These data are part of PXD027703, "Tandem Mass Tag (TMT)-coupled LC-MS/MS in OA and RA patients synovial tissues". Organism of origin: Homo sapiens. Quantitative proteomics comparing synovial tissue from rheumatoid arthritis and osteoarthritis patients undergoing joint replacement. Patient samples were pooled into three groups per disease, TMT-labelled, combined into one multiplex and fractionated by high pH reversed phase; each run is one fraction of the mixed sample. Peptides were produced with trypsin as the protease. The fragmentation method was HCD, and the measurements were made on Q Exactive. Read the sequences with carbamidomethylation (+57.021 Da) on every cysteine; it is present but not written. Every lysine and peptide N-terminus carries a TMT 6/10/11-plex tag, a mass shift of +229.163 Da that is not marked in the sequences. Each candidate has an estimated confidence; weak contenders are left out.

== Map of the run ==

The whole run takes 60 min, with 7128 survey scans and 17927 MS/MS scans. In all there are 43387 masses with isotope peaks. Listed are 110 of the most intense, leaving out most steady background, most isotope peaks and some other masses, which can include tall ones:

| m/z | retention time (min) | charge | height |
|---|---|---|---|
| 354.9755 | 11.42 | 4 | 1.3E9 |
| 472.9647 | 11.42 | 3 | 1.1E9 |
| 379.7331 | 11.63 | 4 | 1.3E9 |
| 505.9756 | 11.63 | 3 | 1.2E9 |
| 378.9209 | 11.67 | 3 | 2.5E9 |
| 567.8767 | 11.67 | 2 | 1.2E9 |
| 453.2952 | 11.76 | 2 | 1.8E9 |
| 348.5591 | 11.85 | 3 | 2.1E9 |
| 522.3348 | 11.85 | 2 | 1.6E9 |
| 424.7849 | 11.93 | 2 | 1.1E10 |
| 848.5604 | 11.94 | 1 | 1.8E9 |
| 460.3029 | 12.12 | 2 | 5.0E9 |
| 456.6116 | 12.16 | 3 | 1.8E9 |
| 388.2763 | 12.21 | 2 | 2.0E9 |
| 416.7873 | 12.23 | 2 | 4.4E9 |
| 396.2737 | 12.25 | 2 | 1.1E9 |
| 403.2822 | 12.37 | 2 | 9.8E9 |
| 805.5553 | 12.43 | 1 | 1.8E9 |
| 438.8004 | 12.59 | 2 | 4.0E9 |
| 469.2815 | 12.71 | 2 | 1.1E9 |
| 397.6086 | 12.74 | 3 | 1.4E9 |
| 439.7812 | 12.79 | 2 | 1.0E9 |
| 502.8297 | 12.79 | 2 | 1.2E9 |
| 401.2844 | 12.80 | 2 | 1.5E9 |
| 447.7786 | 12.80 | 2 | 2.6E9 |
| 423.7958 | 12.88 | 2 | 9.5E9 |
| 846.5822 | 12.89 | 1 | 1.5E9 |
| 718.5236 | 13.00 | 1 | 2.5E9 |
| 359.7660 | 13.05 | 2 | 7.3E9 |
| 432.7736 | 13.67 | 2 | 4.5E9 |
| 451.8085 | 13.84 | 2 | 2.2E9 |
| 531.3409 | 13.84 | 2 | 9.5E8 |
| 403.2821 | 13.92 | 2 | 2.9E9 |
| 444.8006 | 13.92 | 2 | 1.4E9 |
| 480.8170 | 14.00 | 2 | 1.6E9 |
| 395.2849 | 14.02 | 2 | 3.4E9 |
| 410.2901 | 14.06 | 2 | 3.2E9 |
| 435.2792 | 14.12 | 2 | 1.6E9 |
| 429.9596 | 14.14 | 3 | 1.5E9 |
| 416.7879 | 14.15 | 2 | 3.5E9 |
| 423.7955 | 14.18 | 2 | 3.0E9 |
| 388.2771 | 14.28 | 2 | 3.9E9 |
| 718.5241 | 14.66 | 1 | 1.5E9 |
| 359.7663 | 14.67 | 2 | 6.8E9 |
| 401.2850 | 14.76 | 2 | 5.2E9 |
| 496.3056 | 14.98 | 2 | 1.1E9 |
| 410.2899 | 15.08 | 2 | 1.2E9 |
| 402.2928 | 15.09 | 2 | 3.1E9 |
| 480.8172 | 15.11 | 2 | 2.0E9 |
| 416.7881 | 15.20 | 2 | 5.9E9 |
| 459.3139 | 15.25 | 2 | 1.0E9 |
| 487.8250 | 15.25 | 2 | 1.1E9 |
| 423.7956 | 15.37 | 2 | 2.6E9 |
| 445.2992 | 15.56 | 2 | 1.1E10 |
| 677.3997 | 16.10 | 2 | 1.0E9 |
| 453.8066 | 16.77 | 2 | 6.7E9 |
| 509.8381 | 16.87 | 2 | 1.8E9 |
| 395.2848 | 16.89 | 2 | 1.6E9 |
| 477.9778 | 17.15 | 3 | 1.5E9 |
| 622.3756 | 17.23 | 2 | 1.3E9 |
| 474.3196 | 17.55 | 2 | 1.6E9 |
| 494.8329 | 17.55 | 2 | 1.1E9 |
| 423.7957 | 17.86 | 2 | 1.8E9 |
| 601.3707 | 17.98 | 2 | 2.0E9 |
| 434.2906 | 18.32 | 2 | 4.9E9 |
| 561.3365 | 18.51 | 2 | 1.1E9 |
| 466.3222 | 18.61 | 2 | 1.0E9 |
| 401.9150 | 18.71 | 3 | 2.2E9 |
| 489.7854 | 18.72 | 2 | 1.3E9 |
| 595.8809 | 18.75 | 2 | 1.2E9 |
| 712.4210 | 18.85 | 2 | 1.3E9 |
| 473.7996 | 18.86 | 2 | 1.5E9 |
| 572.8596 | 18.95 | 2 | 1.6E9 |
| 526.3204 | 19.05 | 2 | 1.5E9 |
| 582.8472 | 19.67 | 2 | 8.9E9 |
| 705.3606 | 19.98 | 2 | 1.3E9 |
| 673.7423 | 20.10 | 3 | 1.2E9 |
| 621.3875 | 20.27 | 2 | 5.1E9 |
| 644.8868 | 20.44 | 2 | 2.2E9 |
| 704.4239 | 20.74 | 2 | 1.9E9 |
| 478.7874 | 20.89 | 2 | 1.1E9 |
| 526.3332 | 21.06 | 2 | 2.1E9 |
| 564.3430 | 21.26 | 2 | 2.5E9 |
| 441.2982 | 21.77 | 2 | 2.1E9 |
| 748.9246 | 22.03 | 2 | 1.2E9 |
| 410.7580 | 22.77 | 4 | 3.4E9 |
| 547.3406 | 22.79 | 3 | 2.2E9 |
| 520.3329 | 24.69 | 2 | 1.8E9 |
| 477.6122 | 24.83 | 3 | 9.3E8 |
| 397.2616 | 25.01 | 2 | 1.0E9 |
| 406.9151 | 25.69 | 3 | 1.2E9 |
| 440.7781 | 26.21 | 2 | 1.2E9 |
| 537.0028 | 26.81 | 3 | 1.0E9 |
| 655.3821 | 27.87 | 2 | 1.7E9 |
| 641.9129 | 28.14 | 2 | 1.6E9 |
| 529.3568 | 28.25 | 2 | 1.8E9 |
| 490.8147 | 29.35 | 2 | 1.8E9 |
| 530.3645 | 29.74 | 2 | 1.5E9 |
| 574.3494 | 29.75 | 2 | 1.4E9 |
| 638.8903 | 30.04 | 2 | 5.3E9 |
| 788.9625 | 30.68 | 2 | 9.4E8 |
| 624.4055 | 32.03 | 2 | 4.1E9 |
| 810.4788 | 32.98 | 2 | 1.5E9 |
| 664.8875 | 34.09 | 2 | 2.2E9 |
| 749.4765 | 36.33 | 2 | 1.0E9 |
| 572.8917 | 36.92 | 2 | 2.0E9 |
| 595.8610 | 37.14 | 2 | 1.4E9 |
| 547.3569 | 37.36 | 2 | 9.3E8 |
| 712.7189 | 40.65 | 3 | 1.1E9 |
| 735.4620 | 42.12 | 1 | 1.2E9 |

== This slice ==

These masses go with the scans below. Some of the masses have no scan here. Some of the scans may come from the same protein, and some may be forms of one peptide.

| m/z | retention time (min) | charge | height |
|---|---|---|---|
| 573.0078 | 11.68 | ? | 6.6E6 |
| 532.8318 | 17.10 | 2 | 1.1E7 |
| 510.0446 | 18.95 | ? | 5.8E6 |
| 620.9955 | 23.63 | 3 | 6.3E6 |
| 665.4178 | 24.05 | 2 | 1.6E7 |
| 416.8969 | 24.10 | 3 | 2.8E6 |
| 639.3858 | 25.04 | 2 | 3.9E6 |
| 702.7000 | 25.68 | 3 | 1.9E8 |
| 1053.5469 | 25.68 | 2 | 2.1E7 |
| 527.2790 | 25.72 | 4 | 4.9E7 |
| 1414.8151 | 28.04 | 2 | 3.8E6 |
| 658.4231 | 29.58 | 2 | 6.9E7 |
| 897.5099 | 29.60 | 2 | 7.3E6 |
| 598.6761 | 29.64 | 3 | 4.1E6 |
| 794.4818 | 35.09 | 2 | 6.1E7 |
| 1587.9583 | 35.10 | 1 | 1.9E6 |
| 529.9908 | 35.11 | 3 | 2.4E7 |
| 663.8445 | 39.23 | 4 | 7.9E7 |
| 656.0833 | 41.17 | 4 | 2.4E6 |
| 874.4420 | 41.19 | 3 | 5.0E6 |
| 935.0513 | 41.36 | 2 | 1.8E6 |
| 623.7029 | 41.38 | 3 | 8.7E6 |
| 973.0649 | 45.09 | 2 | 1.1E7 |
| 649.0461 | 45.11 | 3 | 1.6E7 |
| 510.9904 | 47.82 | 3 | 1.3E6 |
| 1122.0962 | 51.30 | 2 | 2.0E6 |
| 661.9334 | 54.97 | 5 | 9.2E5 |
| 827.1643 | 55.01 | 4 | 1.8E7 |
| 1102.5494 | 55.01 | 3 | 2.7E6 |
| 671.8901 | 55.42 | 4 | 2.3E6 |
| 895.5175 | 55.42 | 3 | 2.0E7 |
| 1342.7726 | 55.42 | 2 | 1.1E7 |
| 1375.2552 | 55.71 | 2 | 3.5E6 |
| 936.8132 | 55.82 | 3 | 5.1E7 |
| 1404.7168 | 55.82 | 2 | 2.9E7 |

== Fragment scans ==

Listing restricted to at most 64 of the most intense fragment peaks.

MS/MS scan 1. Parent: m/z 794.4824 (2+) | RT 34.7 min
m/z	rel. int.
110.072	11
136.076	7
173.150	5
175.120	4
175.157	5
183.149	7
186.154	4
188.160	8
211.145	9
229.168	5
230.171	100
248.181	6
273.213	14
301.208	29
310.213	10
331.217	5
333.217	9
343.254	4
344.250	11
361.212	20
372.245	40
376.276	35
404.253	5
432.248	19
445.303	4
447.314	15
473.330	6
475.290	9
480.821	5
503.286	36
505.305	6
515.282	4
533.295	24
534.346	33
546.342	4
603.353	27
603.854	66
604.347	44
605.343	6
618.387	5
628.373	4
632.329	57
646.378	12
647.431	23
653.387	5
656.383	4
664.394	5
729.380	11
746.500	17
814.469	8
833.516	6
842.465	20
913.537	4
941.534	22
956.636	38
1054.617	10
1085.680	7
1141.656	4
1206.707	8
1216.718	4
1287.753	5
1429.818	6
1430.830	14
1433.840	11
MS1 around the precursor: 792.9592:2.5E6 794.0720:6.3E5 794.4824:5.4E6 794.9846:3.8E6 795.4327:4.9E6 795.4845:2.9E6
Hits:
* AAMEPIVISAK [0.99]
Peak annotations:
ion	m/z
int. PI-28	183.149
int. PI	211.145
intact tag	230.171
a_1	273.213
b_1	301.208
int. PIV	310.213
a_2	344.250
b_2	372.245
y_1	376.276
y_2	447.314
a_3	475.290
b_3	503.286
y_3	534.346
b_4	632.329
y_4	647.431
b_5	729.380
y_5	746.500
a_6	814.469
b_6	842.465
a_7	913.537
b_7	941.534
y_7	956.636
b_8	1054.617
y_8	1085.680
b_9	1141.656
y_9	1216.718
y_10	1287.753

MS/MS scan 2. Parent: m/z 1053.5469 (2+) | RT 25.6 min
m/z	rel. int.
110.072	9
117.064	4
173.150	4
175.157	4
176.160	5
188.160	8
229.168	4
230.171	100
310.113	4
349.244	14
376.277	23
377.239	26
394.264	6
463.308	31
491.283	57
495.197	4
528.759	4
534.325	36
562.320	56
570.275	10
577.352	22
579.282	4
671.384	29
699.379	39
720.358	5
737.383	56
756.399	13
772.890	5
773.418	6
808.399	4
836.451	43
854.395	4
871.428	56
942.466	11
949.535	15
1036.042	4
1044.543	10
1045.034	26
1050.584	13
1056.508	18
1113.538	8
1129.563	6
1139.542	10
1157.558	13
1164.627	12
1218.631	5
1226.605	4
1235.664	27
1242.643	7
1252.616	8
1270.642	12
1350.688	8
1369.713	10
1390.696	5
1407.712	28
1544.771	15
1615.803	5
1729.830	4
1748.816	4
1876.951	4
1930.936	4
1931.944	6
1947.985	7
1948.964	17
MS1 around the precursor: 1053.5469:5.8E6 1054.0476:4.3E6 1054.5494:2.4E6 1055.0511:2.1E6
Hits:
* FNAHGDANTIVCNSK [0.99]
Peak annotations:
ion	m/z
H immonium	110.072
intact tag	230.171
int. HGD	310.113
a_1	349.244
y_1	376.277
b_1	377.239
y_2	463.308
b_2	491.283
b_8^2+	528.759
a_3	534.325
b_3	562.320
b_9-18^2+	570.275
y_3	577.352
b_9^2+	579.282
a_4	671.384
b_4	699.379
y_4-17	720.358
y_4	737.383
b_5	756.399
y_12^2+	772.890
y_5	836.451
b_6-17	854.395
b_6	871.428
b_7	942.466
y_6	949.535
p-18^2+	1044.543
p-17^2+	1045.034
y_7	1050.584
b_8	1056.508
a_9	1129.563
b_9-18	1139.542
b_9	1157.558
y_8	1164.627
y_9-17	1218.631
y_9	1235.664
a_10	1242.643
b_10	1270.642
y_10	1350.688
b_11	1369.713
y_11-17	1390.696
y_11	1407.712
y_12	1544.771
y_13	1615.803

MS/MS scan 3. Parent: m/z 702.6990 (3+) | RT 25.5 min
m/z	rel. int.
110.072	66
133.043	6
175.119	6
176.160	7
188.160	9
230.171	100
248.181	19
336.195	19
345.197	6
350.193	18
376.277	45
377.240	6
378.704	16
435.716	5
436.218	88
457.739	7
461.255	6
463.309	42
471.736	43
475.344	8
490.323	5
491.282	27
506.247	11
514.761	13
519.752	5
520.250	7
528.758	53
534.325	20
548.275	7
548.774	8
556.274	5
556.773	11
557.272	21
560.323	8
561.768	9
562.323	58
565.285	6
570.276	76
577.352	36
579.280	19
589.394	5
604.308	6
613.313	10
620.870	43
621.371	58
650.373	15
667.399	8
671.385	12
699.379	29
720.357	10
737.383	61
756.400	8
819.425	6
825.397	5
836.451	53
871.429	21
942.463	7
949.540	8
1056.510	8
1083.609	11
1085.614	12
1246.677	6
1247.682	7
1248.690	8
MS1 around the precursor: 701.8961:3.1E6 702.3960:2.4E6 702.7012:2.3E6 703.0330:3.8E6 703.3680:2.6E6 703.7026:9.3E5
Same neutral mass as scan 2, at another charge and at about the same time. Shared peaks include scan 2's b_8^2+, b_9^2+, y_1, y_2, y_3, y_4, y_5 and y_6.
Hits:
* FNAHGDANTIVCNSK [0.99]
Peak annotations:
ion	m/z
H immonium	110.072
C(cam) immonium	133.043
intact tag	230.171
b_4^2+	350.193
y_1	376.277
b_1	377.240
b_5^2+	378.704
b_6^2+	436.218
y_2	463.309
b_7^2+	471.736
b_2	491.282
b_8-18^2+	519.752
b_8-17^2+	520.250
b_8^2+	528.758
a_3	534.325
y_3-17	560.323
b_3	562.323
b_9-18^2+	570.276
y_3	577.352
b_9^2+	579.280
a_4	671.385
b_4	699.379
y_4-17	720.357
y_4	737.383
b_5	756.400
y_5-17	819.425
y_5	836.451
b_6	871.429
b_7	942.463
y_6	949.540
b_8	1056.510

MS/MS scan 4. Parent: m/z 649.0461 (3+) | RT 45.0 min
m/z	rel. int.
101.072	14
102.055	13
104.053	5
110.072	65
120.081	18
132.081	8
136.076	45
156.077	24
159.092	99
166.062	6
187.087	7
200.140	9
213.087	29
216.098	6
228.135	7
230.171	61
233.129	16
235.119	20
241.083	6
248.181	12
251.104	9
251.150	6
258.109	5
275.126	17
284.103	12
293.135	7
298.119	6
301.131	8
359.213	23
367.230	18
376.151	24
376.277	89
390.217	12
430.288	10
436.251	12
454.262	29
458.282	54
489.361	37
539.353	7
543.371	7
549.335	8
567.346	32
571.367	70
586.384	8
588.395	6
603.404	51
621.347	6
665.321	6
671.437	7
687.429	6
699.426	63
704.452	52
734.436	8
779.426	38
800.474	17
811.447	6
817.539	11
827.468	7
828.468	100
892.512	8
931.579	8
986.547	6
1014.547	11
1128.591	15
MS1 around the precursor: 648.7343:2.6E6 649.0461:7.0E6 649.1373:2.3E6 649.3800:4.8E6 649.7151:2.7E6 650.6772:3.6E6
Hits:
* EVIQEWNLTNIK [0.99]
Peak annotations:
ion	m/z
Q immonium	101.072
E immonium	102.055
W immonium	159.092
int. NL-28	200.140
int. TN	216.098
int. NL	228.135
intact tag	230.171
int. QE	258.109
int. WN	301.131
b_1	359.213
y_1	376.277
a_2	430.288
b_2	458.282
y_2	489.361
a_3	543.371
b_3	571.367
y_3	603.404
y_4-17	687.429
b_4	699.426
y_4	704.452
a_5	800.474
b_5-17	811.447
y_5	817.539
b_5	828.468
y_6	931.579
a_6	986.547
b_6	1014.547
b_7	1128.591

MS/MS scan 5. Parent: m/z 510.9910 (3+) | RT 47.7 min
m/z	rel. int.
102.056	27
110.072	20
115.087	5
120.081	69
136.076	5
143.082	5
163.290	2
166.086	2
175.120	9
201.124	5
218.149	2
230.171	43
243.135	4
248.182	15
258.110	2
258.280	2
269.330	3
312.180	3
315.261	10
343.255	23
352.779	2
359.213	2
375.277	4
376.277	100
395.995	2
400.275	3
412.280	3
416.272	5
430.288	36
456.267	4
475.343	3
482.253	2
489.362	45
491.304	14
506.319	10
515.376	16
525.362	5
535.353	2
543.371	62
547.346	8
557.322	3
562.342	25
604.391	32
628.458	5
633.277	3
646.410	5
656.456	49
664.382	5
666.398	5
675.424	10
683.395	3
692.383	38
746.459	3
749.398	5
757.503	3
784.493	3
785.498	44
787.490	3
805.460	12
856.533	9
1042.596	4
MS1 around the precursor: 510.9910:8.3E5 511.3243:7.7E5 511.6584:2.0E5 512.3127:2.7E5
Hits:
* LSLLEAADLK [0.99]
Peak annotations:
ion	m/z
E immonium	102.056
int. AA-28	115.087
int. AA	143.082
int. SL	201.124
intact tag	230.171
int. LE	243.135
int. AAD	258.110
a_1	315.261
b_1	343.255
y_1	376.277
b_2-18	412.280
b_2	430.288
y_2	489.362
a_3	515.376
b_3-18	525.362
b_3	543.371
y_3	604.391
a_4	628.458
b_4	656.456
y_4	675.424
y_5	746.459
a_5	757.503
b_5	785.498
b_6	856.533
b_8	1042.596

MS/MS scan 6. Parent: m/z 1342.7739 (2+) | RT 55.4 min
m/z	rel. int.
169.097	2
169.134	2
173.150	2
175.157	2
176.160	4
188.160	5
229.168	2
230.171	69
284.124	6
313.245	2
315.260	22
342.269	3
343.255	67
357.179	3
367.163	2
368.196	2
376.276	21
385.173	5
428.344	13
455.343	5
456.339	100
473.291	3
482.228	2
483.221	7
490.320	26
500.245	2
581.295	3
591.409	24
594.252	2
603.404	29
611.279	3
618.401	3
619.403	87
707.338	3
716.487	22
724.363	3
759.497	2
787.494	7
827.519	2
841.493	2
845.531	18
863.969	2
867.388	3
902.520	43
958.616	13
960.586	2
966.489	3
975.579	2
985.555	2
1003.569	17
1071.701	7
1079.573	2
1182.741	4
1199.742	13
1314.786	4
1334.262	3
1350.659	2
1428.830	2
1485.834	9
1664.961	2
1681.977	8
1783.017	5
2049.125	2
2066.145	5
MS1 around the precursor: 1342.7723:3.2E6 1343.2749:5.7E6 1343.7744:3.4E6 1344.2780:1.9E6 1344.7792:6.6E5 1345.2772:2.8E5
Hits:
* LLYPADTPVGNDQLLEILNK [0.99]
Peak annotations:
ion	m/z
int. PA	169.097
intact tag	230.171
int. PAD	284.124
a_1	315.260
b_1	343.255
int. DQL	357.179
int. PVGN	368.196
y_1	376.276
int. PADT	385.173
a_2	428.344
b_2	456.339
y_2-17	473.291
int. PADTP	482.228
int. PVGND	483.221
y_2	490.320
int. PADTPV	581.295
a_3	591.409
y_3	603.404
int. PVGNDQ	611.279
b_3	619.403
y_4	716.487
a_5	759.497
b_5	787.494
y_5-18	827.519
y_13^2+	841.493
y_5	845.531
b_6	902.520
y_6	958.616
a_7	975.579
b_7-18	985.555
b_7	1003.569
y_7	1071.701
y_8-17	1182.741
y_9	1314.786
p-17^2+	1334.262
y_10	1428.830
y_13	1681.977
y_14	1783.017
y_17-17	2049.125
y_17	2066.145

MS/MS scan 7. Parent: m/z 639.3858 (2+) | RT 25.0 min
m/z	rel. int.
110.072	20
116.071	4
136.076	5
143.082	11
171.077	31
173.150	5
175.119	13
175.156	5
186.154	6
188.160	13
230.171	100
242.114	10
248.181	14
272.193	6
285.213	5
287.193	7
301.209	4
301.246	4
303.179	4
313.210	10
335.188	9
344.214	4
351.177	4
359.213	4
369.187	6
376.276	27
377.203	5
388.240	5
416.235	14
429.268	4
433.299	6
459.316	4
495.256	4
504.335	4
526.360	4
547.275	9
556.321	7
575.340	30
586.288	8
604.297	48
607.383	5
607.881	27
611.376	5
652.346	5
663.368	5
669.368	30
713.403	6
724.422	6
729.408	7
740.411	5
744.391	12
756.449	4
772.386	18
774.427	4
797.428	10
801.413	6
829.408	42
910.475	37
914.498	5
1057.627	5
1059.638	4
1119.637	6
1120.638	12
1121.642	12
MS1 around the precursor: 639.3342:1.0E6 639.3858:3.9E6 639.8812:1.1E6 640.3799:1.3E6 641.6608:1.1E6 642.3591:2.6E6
Hits:
* GGPLGYQK [0.90]
Peak annotations:
ion	m/z
Y immonium	136.076
intact tag	230.171
b_1	287.193
b_2	344.214
y_1	376.276
y_2	504.335
b_5	611.376
y_4	724.422
b_6	774.427

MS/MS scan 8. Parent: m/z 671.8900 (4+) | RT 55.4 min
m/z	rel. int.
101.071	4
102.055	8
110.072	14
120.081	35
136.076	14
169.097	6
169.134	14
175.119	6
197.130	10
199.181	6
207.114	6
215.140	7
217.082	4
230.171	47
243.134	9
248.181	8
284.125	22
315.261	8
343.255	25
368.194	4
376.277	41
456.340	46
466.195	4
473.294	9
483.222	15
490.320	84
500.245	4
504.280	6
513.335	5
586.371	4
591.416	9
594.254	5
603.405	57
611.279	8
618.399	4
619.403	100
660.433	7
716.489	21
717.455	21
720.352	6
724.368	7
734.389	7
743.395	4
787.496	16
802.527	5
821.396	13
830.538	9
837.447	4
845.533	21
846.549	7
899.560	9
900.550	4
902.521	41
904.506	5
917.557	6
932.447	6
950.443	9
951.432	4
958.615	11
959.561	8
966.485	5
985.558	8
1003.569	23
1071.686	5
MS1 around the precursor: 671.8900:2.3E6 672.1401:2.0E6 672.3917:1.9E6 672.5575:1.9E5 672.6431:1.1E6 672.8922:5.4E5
The same neutral mass as scan 6, in a different charge state and at about the same time. Recurring here: that scan's b_6, b_7, y_1, y_2, y_3, y_4, y_5 and y_6.
Hits:
* LLYPADTPVGNDQLLEILNK [0.99]
Peak annotations:
ion	m/z
Q immonium	101.071
E immonium	102.055
Y immonium	136.076
int. PA	169.097
int. PV-28	169.134
int. PV	197.130
int. LE-28	215.140
int. DT	217.082
intact tag	230.171
int. LE	243.134
int. PAD	284.125
a_1	315.261
b_1	343.255
int. PVGN	368.194
y_1	376.277
b_2	456.340
y_2-17	473.294
int. PVGND	483.222
y_2	490.320
y_3	603.405
int. PVGNDQ	611.279
b_3	619.403
y_4	716.489
b_5	787.496
y_5	845.533
b_6	902.521
y_6	958.615
b_7-18	985.558
b_7	1003.569

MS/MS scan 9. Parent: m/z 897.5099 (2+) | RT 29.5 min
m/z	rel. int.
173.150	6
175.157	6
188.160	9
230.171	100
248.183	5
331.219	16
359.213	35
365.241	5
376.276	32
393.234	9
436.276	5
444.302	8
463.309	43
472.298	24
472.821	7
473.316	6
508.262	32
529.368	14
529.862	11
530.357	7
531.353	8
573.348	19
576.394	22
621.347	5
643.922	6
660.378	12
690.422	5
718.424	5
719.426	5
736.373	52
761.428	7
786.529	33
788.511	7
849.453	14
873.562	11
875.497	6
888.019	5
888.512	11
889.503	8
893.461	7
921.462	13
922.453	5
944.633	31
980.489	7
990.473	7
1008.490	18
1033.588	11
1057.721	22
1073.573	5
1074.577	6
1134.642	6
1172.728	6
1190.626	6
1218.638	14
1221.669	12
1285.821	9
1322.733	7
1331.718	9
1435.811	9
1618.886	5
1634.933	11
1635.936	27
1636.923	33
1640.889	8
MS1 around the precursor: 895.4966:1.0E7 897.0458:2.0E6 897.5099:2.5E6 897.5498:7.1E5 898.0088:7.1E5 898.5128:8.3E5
Hits:
* ELTSTCSPIISK [0.99]
Peak annotations:
ion	m/z
intact tag	230.171
a_1	331.219
b_1	359.213
y_1	376.276
a_2	444.302
y_2	463.309
b_2	472.298
b_3	573.348
y_3	576.394
b_4	660.378
b_5	761.428
y_5	786.529
y_6	873.562
p-18^2+	888.512
a_6	893.461
b_6	921.462
a_7	980.489
b_7-18	990.473
b_7	1008.490
y_7	1033.588
y_8	1134.642
a_9	1190.626
b_9	1218.638
y_9	1221.669
y_10	1322.733
b_10	1331.718
y_11	1435.811

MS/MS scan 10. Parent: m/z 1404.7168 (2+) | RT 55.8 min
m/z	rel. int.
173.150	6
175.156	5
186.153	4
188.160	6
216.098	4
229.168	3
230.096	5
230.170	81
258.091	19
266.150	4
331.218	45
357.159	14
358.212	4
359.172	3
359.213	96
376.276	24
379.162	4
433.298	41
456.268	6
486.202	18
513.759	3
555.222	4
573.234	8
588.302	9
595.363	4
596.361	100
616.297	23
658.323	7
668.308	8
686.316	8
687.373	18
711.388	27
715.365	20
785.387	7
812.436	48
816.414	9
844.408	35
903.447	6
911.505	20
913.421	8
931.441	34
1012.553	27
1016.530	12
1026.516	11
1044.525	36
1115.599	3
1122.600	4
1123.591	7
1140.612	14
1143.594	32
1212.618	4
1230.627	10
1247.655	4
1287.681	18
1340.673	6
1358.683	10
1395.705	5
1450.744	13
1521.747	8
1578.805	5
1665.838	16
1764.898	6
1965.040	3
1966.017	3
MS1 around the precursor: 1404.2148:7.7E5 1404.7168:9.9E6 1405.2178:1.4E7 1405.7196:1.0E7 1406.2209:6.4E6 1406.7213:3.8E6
Hits:
* EPCVESLVSQYFQTVTDYGK [0.99]
Peak annotations:
ion	m/z
int. SQ	216.098
int. PC-28	230.096
intact tag	230.170
int. PC	258.091
a_1	331.218
int. PCV	357.159
b_1	359.213
y_1	376.276
int. SQY	379.162
y_2	433.298
b_2	456.268
int. PCVE	486.202
int. PCVES	573.234
a_3	588.302
y_3	596.361
b_3	616.297
int. PCVESL	686.316
a_4	687.373
y_4	711.388
b_4	715.365
y_5	812.436
a_5	816.414
b_5	844.408
a_6	903.447
y_6	911.505
b_6	931.441
y_7	1012.553
a_7	1016.530
b_7-18	1026.516
b_7	1044.525
a_8	1115.599
y_8-18	1122.600
y_8-17	1123.591
y_8	1140.612
b_8	1143.594
b_9-18	1212.618
b_9	1230.627
y_9	1287.681
b_10-18	1340.673
b_10	1358.683
p-18^2+	1395.705
y_10	1450.744
b_11	1521.747
y_11	1578.805
y_12	1665.838
y_13	1764.898

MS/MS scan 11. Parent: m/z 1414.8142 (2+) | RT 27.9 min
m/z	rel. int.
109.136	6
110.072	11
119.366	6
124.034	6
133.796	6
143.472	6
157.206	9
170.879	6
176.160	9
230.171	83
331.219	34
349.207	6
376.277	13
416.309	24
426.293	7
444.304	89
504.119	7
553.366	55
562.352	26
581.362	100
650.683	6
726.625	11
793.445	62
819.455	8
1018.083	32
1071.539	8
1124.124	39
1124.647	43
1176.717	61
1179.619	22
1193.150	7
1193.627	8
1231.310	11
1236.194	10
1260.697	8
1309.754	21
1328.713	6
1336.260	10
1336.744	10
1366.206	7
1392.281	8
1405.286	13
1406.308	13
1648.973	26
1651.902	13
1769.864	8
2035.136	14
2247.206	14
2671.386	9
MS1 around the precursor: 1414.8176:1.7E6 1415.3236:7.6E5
Hits:
* TLHPDLGTDKDKEQWK with an M+1 precursor [0.99]
Peak annotations:
ion	m/z
H immonium	110.072
intact tag	230.171
b_1	331.219
y_1	376.277
a_2	416.309
b_2-18	426.293
b_2	444.304
a_3	553.366
y_2	562.352
b_3	581.362
b_5	793.445
y_4	819.455
y_11^2+	1018.083
y_13^2+	1124.124
b_14-18^2+	1124.647
y_5	1176.717
b_9	1179.619
p-18^2+	1405.286
y_7	1648.973
b_11	1651.902

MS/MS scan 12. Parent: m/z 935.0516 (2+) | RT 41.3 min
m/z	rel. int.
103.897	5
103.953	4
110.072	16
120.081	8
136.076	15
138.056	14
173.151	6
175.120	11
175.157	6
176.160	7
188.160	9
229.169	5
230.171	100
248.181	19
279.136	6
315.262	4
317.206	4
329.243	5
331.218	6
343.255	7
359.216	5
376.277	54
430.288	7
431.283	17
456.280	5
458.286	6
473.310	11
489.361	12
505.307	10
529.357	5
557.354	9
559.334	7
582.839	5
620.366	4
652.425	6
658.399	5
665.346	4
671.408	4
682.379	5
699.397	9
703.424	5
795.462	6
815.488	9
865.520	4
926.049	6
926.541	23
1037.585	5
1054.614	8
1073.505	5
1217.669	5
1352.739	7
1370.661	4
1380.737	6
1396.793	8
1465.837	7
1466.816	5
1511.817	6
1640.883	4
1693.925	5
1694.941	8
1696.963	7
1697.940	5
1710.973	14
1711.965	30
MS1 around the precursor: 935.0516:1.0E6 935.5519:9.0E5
Hits:
* SRPELLEYYIK [0.99]
Peak annotations:
ion	m/z
Y immonium	136.076
intact tag	230.171
b_1	317.206
y_1	376.277
b_2-17	456.280
b_2	473.310
y_2	489.361
y_3	652.425
a_4	671.408
b_4-17	682.379
b_4	699.397
b_5-17	795.462
y_4	815.488
p-18^2+	926.049
p-17^2+	926.541
b_7-17	1037.585
b_7	1054.614
b_8	1217.669
a_9	1352.739
b_9	1380.737
y_9	1396.793

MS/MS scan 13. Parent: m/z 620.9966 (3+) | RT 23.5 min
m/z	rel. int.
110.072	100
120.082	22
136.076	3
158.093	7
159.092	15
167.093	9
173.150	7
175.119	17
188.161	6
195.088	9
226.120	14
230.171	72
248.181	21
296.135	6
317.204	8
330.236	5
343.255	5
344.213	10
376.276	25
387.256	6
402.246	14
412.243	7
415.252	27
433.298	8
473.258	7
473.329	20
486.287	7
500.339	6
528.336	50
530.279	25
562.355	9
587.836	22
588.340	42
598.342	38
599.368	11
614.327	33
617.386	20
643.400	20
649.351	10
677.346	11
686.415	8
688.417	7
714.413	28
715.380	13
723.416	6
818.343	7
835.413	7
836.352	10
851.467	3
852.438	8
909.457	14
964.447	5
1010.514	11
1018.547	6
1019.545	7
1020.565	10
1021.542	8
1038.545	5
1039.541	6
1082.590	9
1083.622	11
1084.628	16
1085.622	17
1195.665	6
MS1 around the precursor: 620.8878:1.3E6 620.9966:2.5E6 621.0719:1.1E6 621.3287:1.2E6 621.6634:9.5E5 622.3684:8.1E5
Hits:
* NALWHTGHTPDQVR [0.99]
Peak annotations:
ion	m/z
H immonium	110.072
y_1-17	158.093
W immonium	159.092
y_1	175.119
intact tag	230.171
int. HTG	296.135
b_1	344.213
a_2	387.256
y_3	402.246
b_2	415.252
a_3	500.339
b_3	528.336
y_5	614.327
b_4	714.413
y_6	715.380
y_7-17	835.413
b_5	851.467
y_7	852.438
y_8	909.457
y_9	1010.514

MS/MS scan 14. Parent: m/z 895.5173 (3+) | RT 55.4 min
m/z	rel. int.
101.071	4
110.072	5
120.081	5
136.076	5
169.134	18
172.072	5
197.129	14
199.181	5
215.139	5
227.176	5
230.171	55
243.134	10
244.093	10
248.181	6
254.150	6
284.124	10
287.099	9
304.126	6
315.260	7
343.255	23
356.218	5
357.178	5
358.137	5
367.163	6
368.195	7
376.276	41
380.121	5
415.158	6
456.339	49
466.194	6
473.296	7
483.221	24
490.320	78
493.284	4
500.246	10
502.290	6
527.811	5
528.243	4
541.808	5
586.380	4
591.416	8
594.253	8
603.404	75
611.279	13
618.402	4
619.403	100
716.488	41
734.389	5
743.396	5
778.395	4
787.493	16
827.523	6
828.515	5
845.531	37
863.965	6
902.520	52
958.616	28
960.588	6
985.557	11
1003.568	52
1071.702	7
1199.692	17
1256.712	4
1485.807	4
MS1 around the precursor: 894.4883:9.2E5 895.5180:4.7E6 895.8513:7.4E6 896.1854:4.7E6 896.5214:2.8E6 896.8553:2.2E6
The same neutral mass as scan 8, at another charge and at about the same time. Shared peaks include scan 8's b_6, b_7, y_1, y_2, y_3, y_4, y_5 and y_6.
Hits:
* LLYPADTPVGNDQLLEILNK [0.99]
Peak annotations:
ion	m/z
Q immonium	101.071
Y immonium	136.076
int. PV-28	169.134
int. GN	172.072
int. PV	197.129
int. LL-28	199.181
int. LE-28	215.139
int. LL	227.176
intact tag	230.171
int. LE	243.134
int. DQ	244.093
int. PVG	254.150
int. PAD	284.124
int. GND	287.099
a_1	315.260
b_1	343.255
int. LLE	356.218
int. DQL	357.178
int. NDQ	358.137
int. PVGN	368.195
y_1	376.276
int. GNDQ	415.158
b_2	456.339
y_2-17	473.296
int. PVGND	483.221
y_2	490.320
y_3-17	586.380
y_3	603.404
int. PVGNDQ	611.279
b_3	619.403
y_4	716.488
b_5	787.493
y_5-18	827.523
y_5	845.531
b_6	902.520
y_6	958.616
b_7-18	985.557
b_7	1003.568
y_7	1071.702
b_9	1199.692
b_10	1256.712

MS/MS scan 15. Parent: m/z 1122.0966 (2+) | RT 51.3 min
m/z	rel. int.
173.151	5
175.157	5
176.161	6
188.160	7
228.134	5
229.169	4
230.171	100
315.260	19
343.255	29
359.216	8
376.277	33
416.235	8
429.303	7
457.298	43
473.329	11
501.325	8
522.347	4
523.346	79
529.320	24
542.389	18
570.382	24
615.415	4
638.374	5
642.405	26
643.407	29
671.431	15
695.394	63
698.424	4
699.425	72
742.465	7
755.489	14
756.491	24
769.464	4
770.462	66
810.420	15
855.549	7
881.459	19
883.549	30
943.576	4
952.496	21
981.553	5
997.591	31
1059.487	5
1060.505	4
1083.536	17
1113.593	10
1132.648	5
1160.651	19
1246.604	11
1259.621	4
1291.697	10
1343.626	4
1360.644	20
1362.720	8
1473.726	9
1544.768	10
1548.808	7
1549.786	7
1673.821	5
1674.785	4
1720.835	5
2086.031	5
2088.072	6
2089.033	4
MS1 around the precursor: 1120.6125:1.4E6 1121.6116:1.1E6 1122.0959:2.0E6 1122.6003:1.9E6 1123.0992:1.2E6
Hits:
* LNLEAINYMAADGDFK [0.99]
Peak annotations:
ion	m/z
int. NL	228.134
intact tag	230.171
a_1	315.260
b_1	343.255
y_1	376.277
a_2	429.303
b_2	457.298
y_2	523.346
a_3	542.389
b_3	570.382
y_3	638.374
a_4	671.431
y_4	695.394
b_4	699.425
a_5	742.465
b_5	770.462
y_5	810.420
a_6	855.549
y_6	881.459
b_6	883.549
y_7	952.496
b_7	997.591
y_8	1083.536
b_8	1160.651
y_9	1246.604
b_9	1291.697
y_10-17	1343.626
y_10	1360.644
b_10	1362.720
y_11	1473.726
y_12	1544.768
b_12	1548.808
y_13	1673.821
b_14	1720.835

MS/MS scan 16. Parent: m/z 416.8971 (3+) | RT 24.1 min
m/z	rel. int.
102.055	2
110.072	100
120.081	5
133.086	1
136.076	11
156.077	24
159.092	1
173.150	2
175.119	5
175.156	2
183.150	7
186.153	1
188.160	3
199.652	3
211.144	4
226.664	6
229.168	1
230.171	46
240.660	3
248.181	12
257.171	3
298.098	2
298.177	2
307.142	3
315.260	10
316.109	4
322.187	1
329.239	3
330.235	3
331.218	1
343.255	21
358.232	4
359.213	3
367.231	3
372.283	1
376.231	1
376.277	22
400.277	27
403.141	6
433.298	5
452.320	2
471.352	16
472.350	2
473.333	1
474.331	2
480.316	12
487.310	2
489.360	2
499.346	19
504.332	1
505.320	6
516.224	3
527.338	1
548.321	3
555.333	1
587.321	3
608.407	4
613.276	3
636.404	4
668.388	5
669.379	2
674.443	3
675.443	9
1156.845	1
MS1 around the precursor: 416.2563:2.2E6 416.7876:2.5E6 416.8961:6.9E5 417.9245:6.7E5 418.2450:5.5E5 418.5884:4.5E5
Hits:
* LGVHPLSCH [0.99]
Peak annotations:
ion	m/z
H immonium	110.072
y_1	156.077
int. PL-28	183.150
int. PL	211.144
intact tag	230.171
y_2-18	298.098
int. PLS	298.177
y_5^2+	307.142
a_1	315.260
y_2	316.109
b_1	343.255
b_5^2+	367.231
a_2	372.283
b_2	400.277
y_3	403.141
a_3	471.352
b_3	499.346
y_4	516.224
a_4	608.407
y_5	613.276
b_4	636.404

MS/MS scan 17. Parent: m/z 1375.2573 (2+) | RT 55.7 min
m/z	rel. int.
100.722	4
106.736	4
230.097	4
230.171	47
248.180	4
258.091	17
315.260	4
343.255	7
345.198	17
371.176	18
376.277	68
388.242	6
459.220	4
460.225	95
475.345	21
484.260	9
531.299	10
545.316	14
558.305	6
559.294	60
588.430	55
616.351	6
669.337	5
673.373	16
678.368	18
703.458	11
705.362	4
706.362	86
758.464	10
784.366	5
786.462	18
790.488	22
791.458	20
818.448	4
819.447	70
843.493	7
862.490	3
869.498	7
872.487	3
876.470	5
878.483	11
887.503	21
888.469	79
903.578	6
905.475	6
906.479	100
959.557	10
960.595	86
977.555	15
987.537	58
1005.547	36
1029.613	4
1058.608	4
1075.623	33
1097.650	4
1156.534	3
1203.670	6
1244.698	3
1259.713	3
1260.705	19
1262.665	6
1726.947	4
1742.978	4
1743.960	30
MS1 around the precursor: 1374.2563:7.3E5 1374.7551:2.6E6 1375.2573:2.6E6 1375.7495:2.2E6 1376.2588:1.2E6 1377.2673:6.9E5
Hits:
* DDVFLSVPCILGQN(+0.98)GISDLVK with an M+1 precursor [0.90]
Peak annotations:
ion	m/z
int. PC-28	230.097
intact tag	230.171
int. PC	258.091
b_1	345.198
int. PCI	371.176
y_1	376.277
b_2	460.225
y_2	475.345
int. PCIL	484.260
a_3	531.299
b_3	559.294
y_3	588.430
int. PCILGQ	669.337
a_4	678.368
y_4	703.458
b_4	706.362
y_5	790.488
b_5	819.447
y_14^2+	872.487
a_6	878.483
b_6-18	888.469
y_6	903.578
b_6	906.479
y_7	960.595
a_7	977.555
b_7-18	987.537
b_7	1005.547
y_8	1075.623
y_10	1260.705
y_14	1743.960

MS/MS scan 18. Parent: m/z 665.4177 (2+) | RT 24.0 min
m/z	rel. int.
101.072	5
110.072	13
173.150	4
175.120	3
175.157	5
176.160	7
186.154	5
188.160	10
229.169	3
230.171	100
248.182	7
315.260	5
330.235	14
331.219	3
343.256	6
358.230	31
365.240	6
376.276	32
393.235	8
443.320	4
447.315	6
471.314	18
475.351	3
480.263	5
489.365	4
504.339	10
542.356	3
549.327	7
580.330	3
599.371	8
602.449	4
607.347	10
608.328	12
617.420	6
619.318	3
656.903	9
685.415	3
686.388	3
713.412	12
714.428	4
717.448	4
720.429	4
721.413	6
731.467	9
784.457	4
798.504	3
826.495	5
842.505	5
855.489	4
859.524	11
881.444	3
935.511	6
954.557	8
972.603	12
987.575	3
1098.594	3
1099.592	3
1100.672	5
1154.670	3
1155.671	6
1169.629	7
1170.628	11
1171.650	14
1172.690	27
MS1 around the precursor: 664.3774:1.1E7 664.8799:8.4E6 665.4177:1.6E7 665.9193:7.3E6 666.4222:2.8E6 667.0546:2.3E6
Hits:
* LQAAGNAVK [0.90]
* QIQNLQK [0.05]
The fragments do not clearly separate these candidates.
Peak annotations (top candidate):
ion	m/z
Q immonium	101.072
intact tag	230.171
a_1	315.260
b_1	343.256
y_1	376.276
a_2	443.320
b_2	471.314
y_2	475.351
b_3	542.356
p-17^2+	656.903
y_5	717.448
b_6	784.457
y_7-17	842.505
b_7	855.489
y_7	859.524
b_8	954.557
y_8	987.575
Probable second peptide in the scan: YSQICAK (2+, m/z 664.38): y_2 447.315, b_2 480.263, y_3 607.347, b_3 608.328, y_4 720.429, b_4 721.413, b_5 881.444

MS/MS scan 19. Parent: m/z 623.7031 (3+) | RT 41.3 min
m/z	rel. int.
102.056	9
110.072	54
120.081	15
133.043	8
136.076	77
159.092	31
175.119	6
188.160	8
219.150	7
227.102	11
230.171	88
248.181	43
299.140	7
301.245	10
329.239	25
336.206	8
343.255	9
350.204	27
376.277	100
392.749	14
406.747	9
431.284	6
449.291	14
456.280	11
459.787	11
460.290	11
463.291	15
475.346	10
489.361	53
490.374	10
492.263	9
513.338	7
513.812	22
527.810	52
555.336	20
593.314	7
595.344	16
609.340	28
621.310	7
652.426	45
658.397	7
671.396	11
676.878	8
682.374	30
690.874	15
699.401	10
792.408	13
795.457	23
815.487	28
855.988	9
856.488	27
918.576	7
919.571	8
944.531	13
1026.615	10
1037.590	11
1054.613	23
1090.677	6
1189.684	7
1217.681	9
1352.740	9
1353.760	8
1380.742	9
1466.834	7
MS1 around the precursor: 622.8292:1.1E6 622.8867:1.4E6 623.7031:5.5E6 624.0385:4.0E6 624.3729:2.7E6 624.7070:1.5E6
The same neutral mass as scan 12, at another charge and at about the same time. Shared peaks include that scan's b_4, b_7, b_8, b_9, y_1, y_2, y_3 and y_4.
Hits:
* SRPELLEYYIK [0.99]
Peak annotations:
ion	m/z
E immonium	102.056
Y immonium	136.076
int. PE	227.102
intact tag	230.171
b_4^2+	350.204
y_1	376.277
b_5^2+	406.747
b_2-17	456.280
b_6^2+	463.291
y_2	489.361
b_7^2+	527.810
b_8^2+	609.340
y_3	652.426
b_4-17	682.374
b_9^2+	690.874
b_4	699.401
b_5-17	795.457
y_4	815.487
y_5	944.531
a_7	1026.615
b_7-17	1037.590
b_7	1054.613
a_8	1189.684
b_8	1217.681
a_9	1352.740
b_9	1380.742

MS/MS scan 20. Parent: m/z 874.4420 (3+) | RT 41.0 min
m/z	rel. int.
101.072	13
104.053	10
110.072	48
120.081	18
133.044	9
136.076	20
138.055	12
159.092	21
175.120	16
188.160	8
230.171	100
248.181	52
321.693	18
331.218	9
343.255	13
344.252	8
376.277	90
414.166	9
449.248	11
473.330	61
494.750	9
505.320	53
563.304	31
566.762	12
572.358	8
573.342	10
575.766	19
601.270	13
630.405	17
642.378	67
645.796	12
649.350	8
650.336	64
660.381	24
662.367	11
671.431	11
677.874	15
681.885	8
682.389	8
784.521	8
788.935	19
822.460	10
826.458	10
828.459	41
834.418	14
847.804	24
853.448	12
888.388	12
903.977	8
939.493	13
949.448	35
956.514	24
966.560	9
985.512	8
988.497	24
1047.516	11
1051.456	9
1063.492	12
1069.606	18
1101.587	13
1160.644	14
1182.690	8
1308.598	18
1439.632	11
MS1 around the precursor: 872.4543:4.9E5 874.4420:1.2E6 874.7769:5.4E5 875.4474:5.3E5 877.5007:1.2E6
Hits:
* GFESPSDNSSAMLLQWHEK [0.99]
Peak annotations:
ion	m/z
Q immonium	101.072
M immonium	104.053
H immonium	110.072
F immonium	120.081
W immonium	159.092
intact tag	230.171
y_3^2+	321.693
y_1	376.277
int. PSDN	414.166
y_2	505.320
b_3	563.304
y_3	642.378
b_4	650.336
y_4	828.459
b_6	834.418
y_5-17	939.493
b_7	949.448
y_5	956.514
b_8	1063.492
y_6	1069.606
y_7	1182.690
b_11	1308.598
b_12	1439.632

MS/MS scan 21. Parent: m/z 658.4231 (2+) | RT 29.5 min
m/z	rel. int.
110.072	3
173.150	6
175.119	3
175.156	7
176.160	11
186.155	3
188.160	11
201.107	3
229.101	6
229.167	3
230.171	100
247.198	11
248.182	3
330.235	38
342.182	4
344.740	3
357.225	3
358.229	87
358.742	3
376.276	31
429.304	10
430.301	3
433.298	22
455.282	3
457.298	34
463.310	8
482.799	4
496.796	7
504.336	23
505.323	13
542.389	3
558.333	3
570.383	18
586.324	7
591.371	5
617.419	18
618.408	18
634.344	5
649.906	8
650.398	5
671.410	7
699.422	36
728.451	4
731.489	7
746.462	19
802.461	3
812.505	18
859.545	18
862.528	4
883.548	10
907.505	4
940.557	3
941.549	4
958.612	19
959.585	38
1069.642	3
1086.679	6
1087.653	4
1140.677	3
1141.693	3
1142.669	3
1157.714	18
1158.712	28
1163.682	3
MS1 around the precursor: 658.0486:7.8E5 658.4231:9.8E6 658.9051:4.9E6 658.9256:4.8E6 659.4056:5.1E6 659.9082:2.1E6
Hits:
* QVIELAGK [0.99]
Peak annotations:
ion	m/z
intact tag	230.171
a_1	330.235
b_1	358.229
y_1	376.276
a_2	429.304
y_2	433.298
b_2	457.298
y_3	504.336
a_3	542.389
b_3	570.383
y_4	617.419
p-17^2+	649.906
b_4	699.422
y_5-18	728.451
y_5	746.462
b_5	812.505
y_6	859.545
b_6	883.548
y_7	958.612
Probable second peptide in the scan: QPMILEK (2+, m/z 658.91): b_2 455.282, b_3 586.324, y_4 731.489, y_5 862.528, y_6 959.585

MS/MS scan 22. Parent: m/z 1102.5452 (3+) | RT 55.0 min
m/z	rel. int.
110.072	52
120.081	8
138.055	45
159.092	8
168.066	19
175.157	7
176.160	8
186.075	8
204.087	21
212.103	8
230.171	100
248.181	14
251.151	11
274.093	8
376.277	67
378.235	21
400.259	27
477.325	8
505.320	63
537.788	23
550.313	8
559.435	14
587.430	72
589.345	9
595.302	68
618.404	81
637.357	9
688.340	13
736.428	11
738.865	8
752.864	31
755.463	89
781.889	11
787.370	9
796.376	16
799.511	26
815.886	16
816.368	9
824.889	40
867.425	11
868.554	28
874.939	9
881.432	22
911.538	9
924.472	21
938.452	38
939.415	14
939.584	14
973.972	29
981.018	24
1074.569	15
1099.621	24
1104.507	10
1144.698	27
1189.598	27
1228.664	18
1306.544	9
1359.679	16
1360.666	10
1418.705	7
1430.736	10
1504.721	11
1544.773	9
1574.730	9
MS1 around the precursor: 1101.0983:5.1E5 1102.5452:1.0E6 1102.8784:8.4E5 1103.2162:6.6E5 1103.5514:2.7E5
Hits:
* KPDCDDWESGLNAMECALHLEK [0.99]
Peak annotations:
ion	m/z
H immonium	110.072
W immonium	159.092
intact tag	230.171
int. LH	251.151
y_1	376.277
y_4^2+	378.235
b_3^2+	400.259
y_2	505.320
b_5^2+	537.788
y_7^2+	550.313
a_1	559.435
b_1	587.430
b_6^2+	595.302
y_3	618.404
b_7^2+	688.340
b_8^2+	752.864
y_4	755.463
b_9-18^2+	787.370
b_9^2+	796.376
b_3	799.511
b_10-18^2+	815.886
b_10^2+	824.889
y_5	868.554
b_11^2+	881.432
b_12^2+	938.452
y_6	939.584
b_13^2+	973.972
b_5	1074.569
y_7	1099.621
b_6	1189.598
y_8	1228.664
y_10	1430.736
b_8	1504.721
y_11	1544.773
b_9-17	1574.730

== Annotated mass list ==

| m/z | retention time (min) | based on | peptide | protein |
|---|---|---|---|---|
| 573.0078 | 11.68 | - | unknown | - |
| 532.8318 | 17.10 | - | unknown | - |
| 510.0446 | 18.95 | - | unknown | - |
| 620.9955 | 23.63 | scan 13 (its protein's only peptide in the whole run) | NALWHTGHTPDQVR | THBS3 (rests on one peptide) |
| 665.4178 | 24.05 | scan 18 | LQAAGNAVK | TLN1 (or a close relative) |
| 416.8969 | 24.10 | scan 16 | LGVHPLSCH | LDHA |
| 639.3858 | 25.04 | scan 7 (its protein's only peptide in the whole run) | GGPLGYQK | ADAMTSL4 (rests on one peptide) |
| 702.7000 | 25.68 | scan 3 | FNAHGDANTIVCNSK | LGALS1 |
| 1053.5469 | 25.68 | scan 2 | FNAHGDANTIVCNSK | LGALS1 |
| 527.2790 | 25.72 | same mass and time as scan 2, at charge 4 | FNAHGDANTIVCNSK | LGALS1 |
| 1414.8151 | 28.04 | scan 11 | TLHPDLGTDKDKEQWK with an M+1 precursor | LDHA |
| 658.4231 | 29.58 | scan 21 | QVIELAGK | POSTN |
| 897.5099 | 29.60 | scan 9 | ELTSTCSPIISK | HSPA4 |
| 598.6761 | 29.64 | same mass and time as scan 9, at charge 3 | ELTSTCSPIISK | HSPA4 |
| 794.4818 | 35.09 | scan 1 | AAMEPIVISAK | TLN1 |
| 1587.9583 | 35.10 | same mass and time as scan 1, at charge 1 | AAMEPIVISAK | TLN1 |
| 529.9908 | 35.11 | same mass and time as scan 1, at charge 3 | AAMEPIVISAK | TLN1 |
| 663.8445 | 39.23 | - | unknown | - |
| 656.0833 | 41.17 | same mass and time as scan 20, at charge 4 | GFESPSDNSSAMLLQWHEK | ARPC5 |
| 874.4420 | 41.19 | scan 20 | GFESPSDNSSAMLLQWHEK | ARPC5 |
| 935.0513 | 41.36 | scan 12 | SRPELLEYYIK | TRIM25 |
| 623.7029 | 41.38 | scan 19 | SRPELLEYYIK | TRIM25 |
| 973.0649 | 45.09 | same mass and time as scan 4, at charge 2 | EVIQEWNLTNIK | TLN1 |
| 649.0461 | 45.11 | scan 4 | EVIQEWNLTNIK | TLN1 |
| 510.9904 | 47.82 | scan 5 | LSLLEAADLK | POSTN |
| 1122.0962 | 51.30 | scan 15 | LNLEAINYMAADGDFK | LGALS1 |
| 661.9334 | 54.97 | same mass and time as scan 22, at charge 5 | KPDCDDWESGLNAMECALHLEK | FTH1 |
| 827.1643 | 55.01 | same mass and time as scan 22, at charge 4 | KPDCDDWESGLNAMECALHLEK | FTH1 |
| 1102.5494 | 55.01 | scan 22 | KPDCDDWESGLNAMECALHLEK | FTH1 |
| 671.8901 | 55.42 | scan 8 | LLYPADTPVGNDQLLEILNK | POSTN |
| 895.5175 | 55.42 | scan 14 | LLYPADTPVGNDQLLEILNK | POSTN |
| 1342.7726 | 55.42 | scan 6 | LLYPADTPVGNDQLLEILNK | POSTN |
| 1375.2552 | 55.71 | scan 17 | DDVFLSVPCILGQN(+0.98)GISDLVK with an M+1 precursor | LDHA |
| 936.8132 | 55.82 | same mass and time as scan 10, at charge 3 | EPCVESLVSQYFQTVTDYGK | APOA2 |
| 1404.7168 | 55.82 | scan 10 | EPCVESLVSQYFQTVTDYGK | APOA2 |

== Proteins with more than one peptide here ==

- Scans 1, 4 and 18: 3 peptides of Talin-1 (TLN1, Q9Y490). These scans cover residues 346-357, 1594-1604 and 2456-2464 of its 2541 residues. 1 of the peptides could also come from a close relative.
- Scans 2, 3 and 15: 2 peptides of Galectin-1 (LGALS1, P09382). These scans cover residues 50-64 and 113-128 of its 135 residues.
- Scans 5, 6, 8, 14 and 21: 3 peptides of Periostin (POSTN, Q15063). These scans cover residues 372-379, 513-522 and 627-646 of its 836 residues.
- Scans 11, 16 and 17: 3 peptides of L-lactate dehydrogenase A chain (LDHA, P00338). These scans cover residues 178-186, 213-228 and 285-305 of its 332 residues.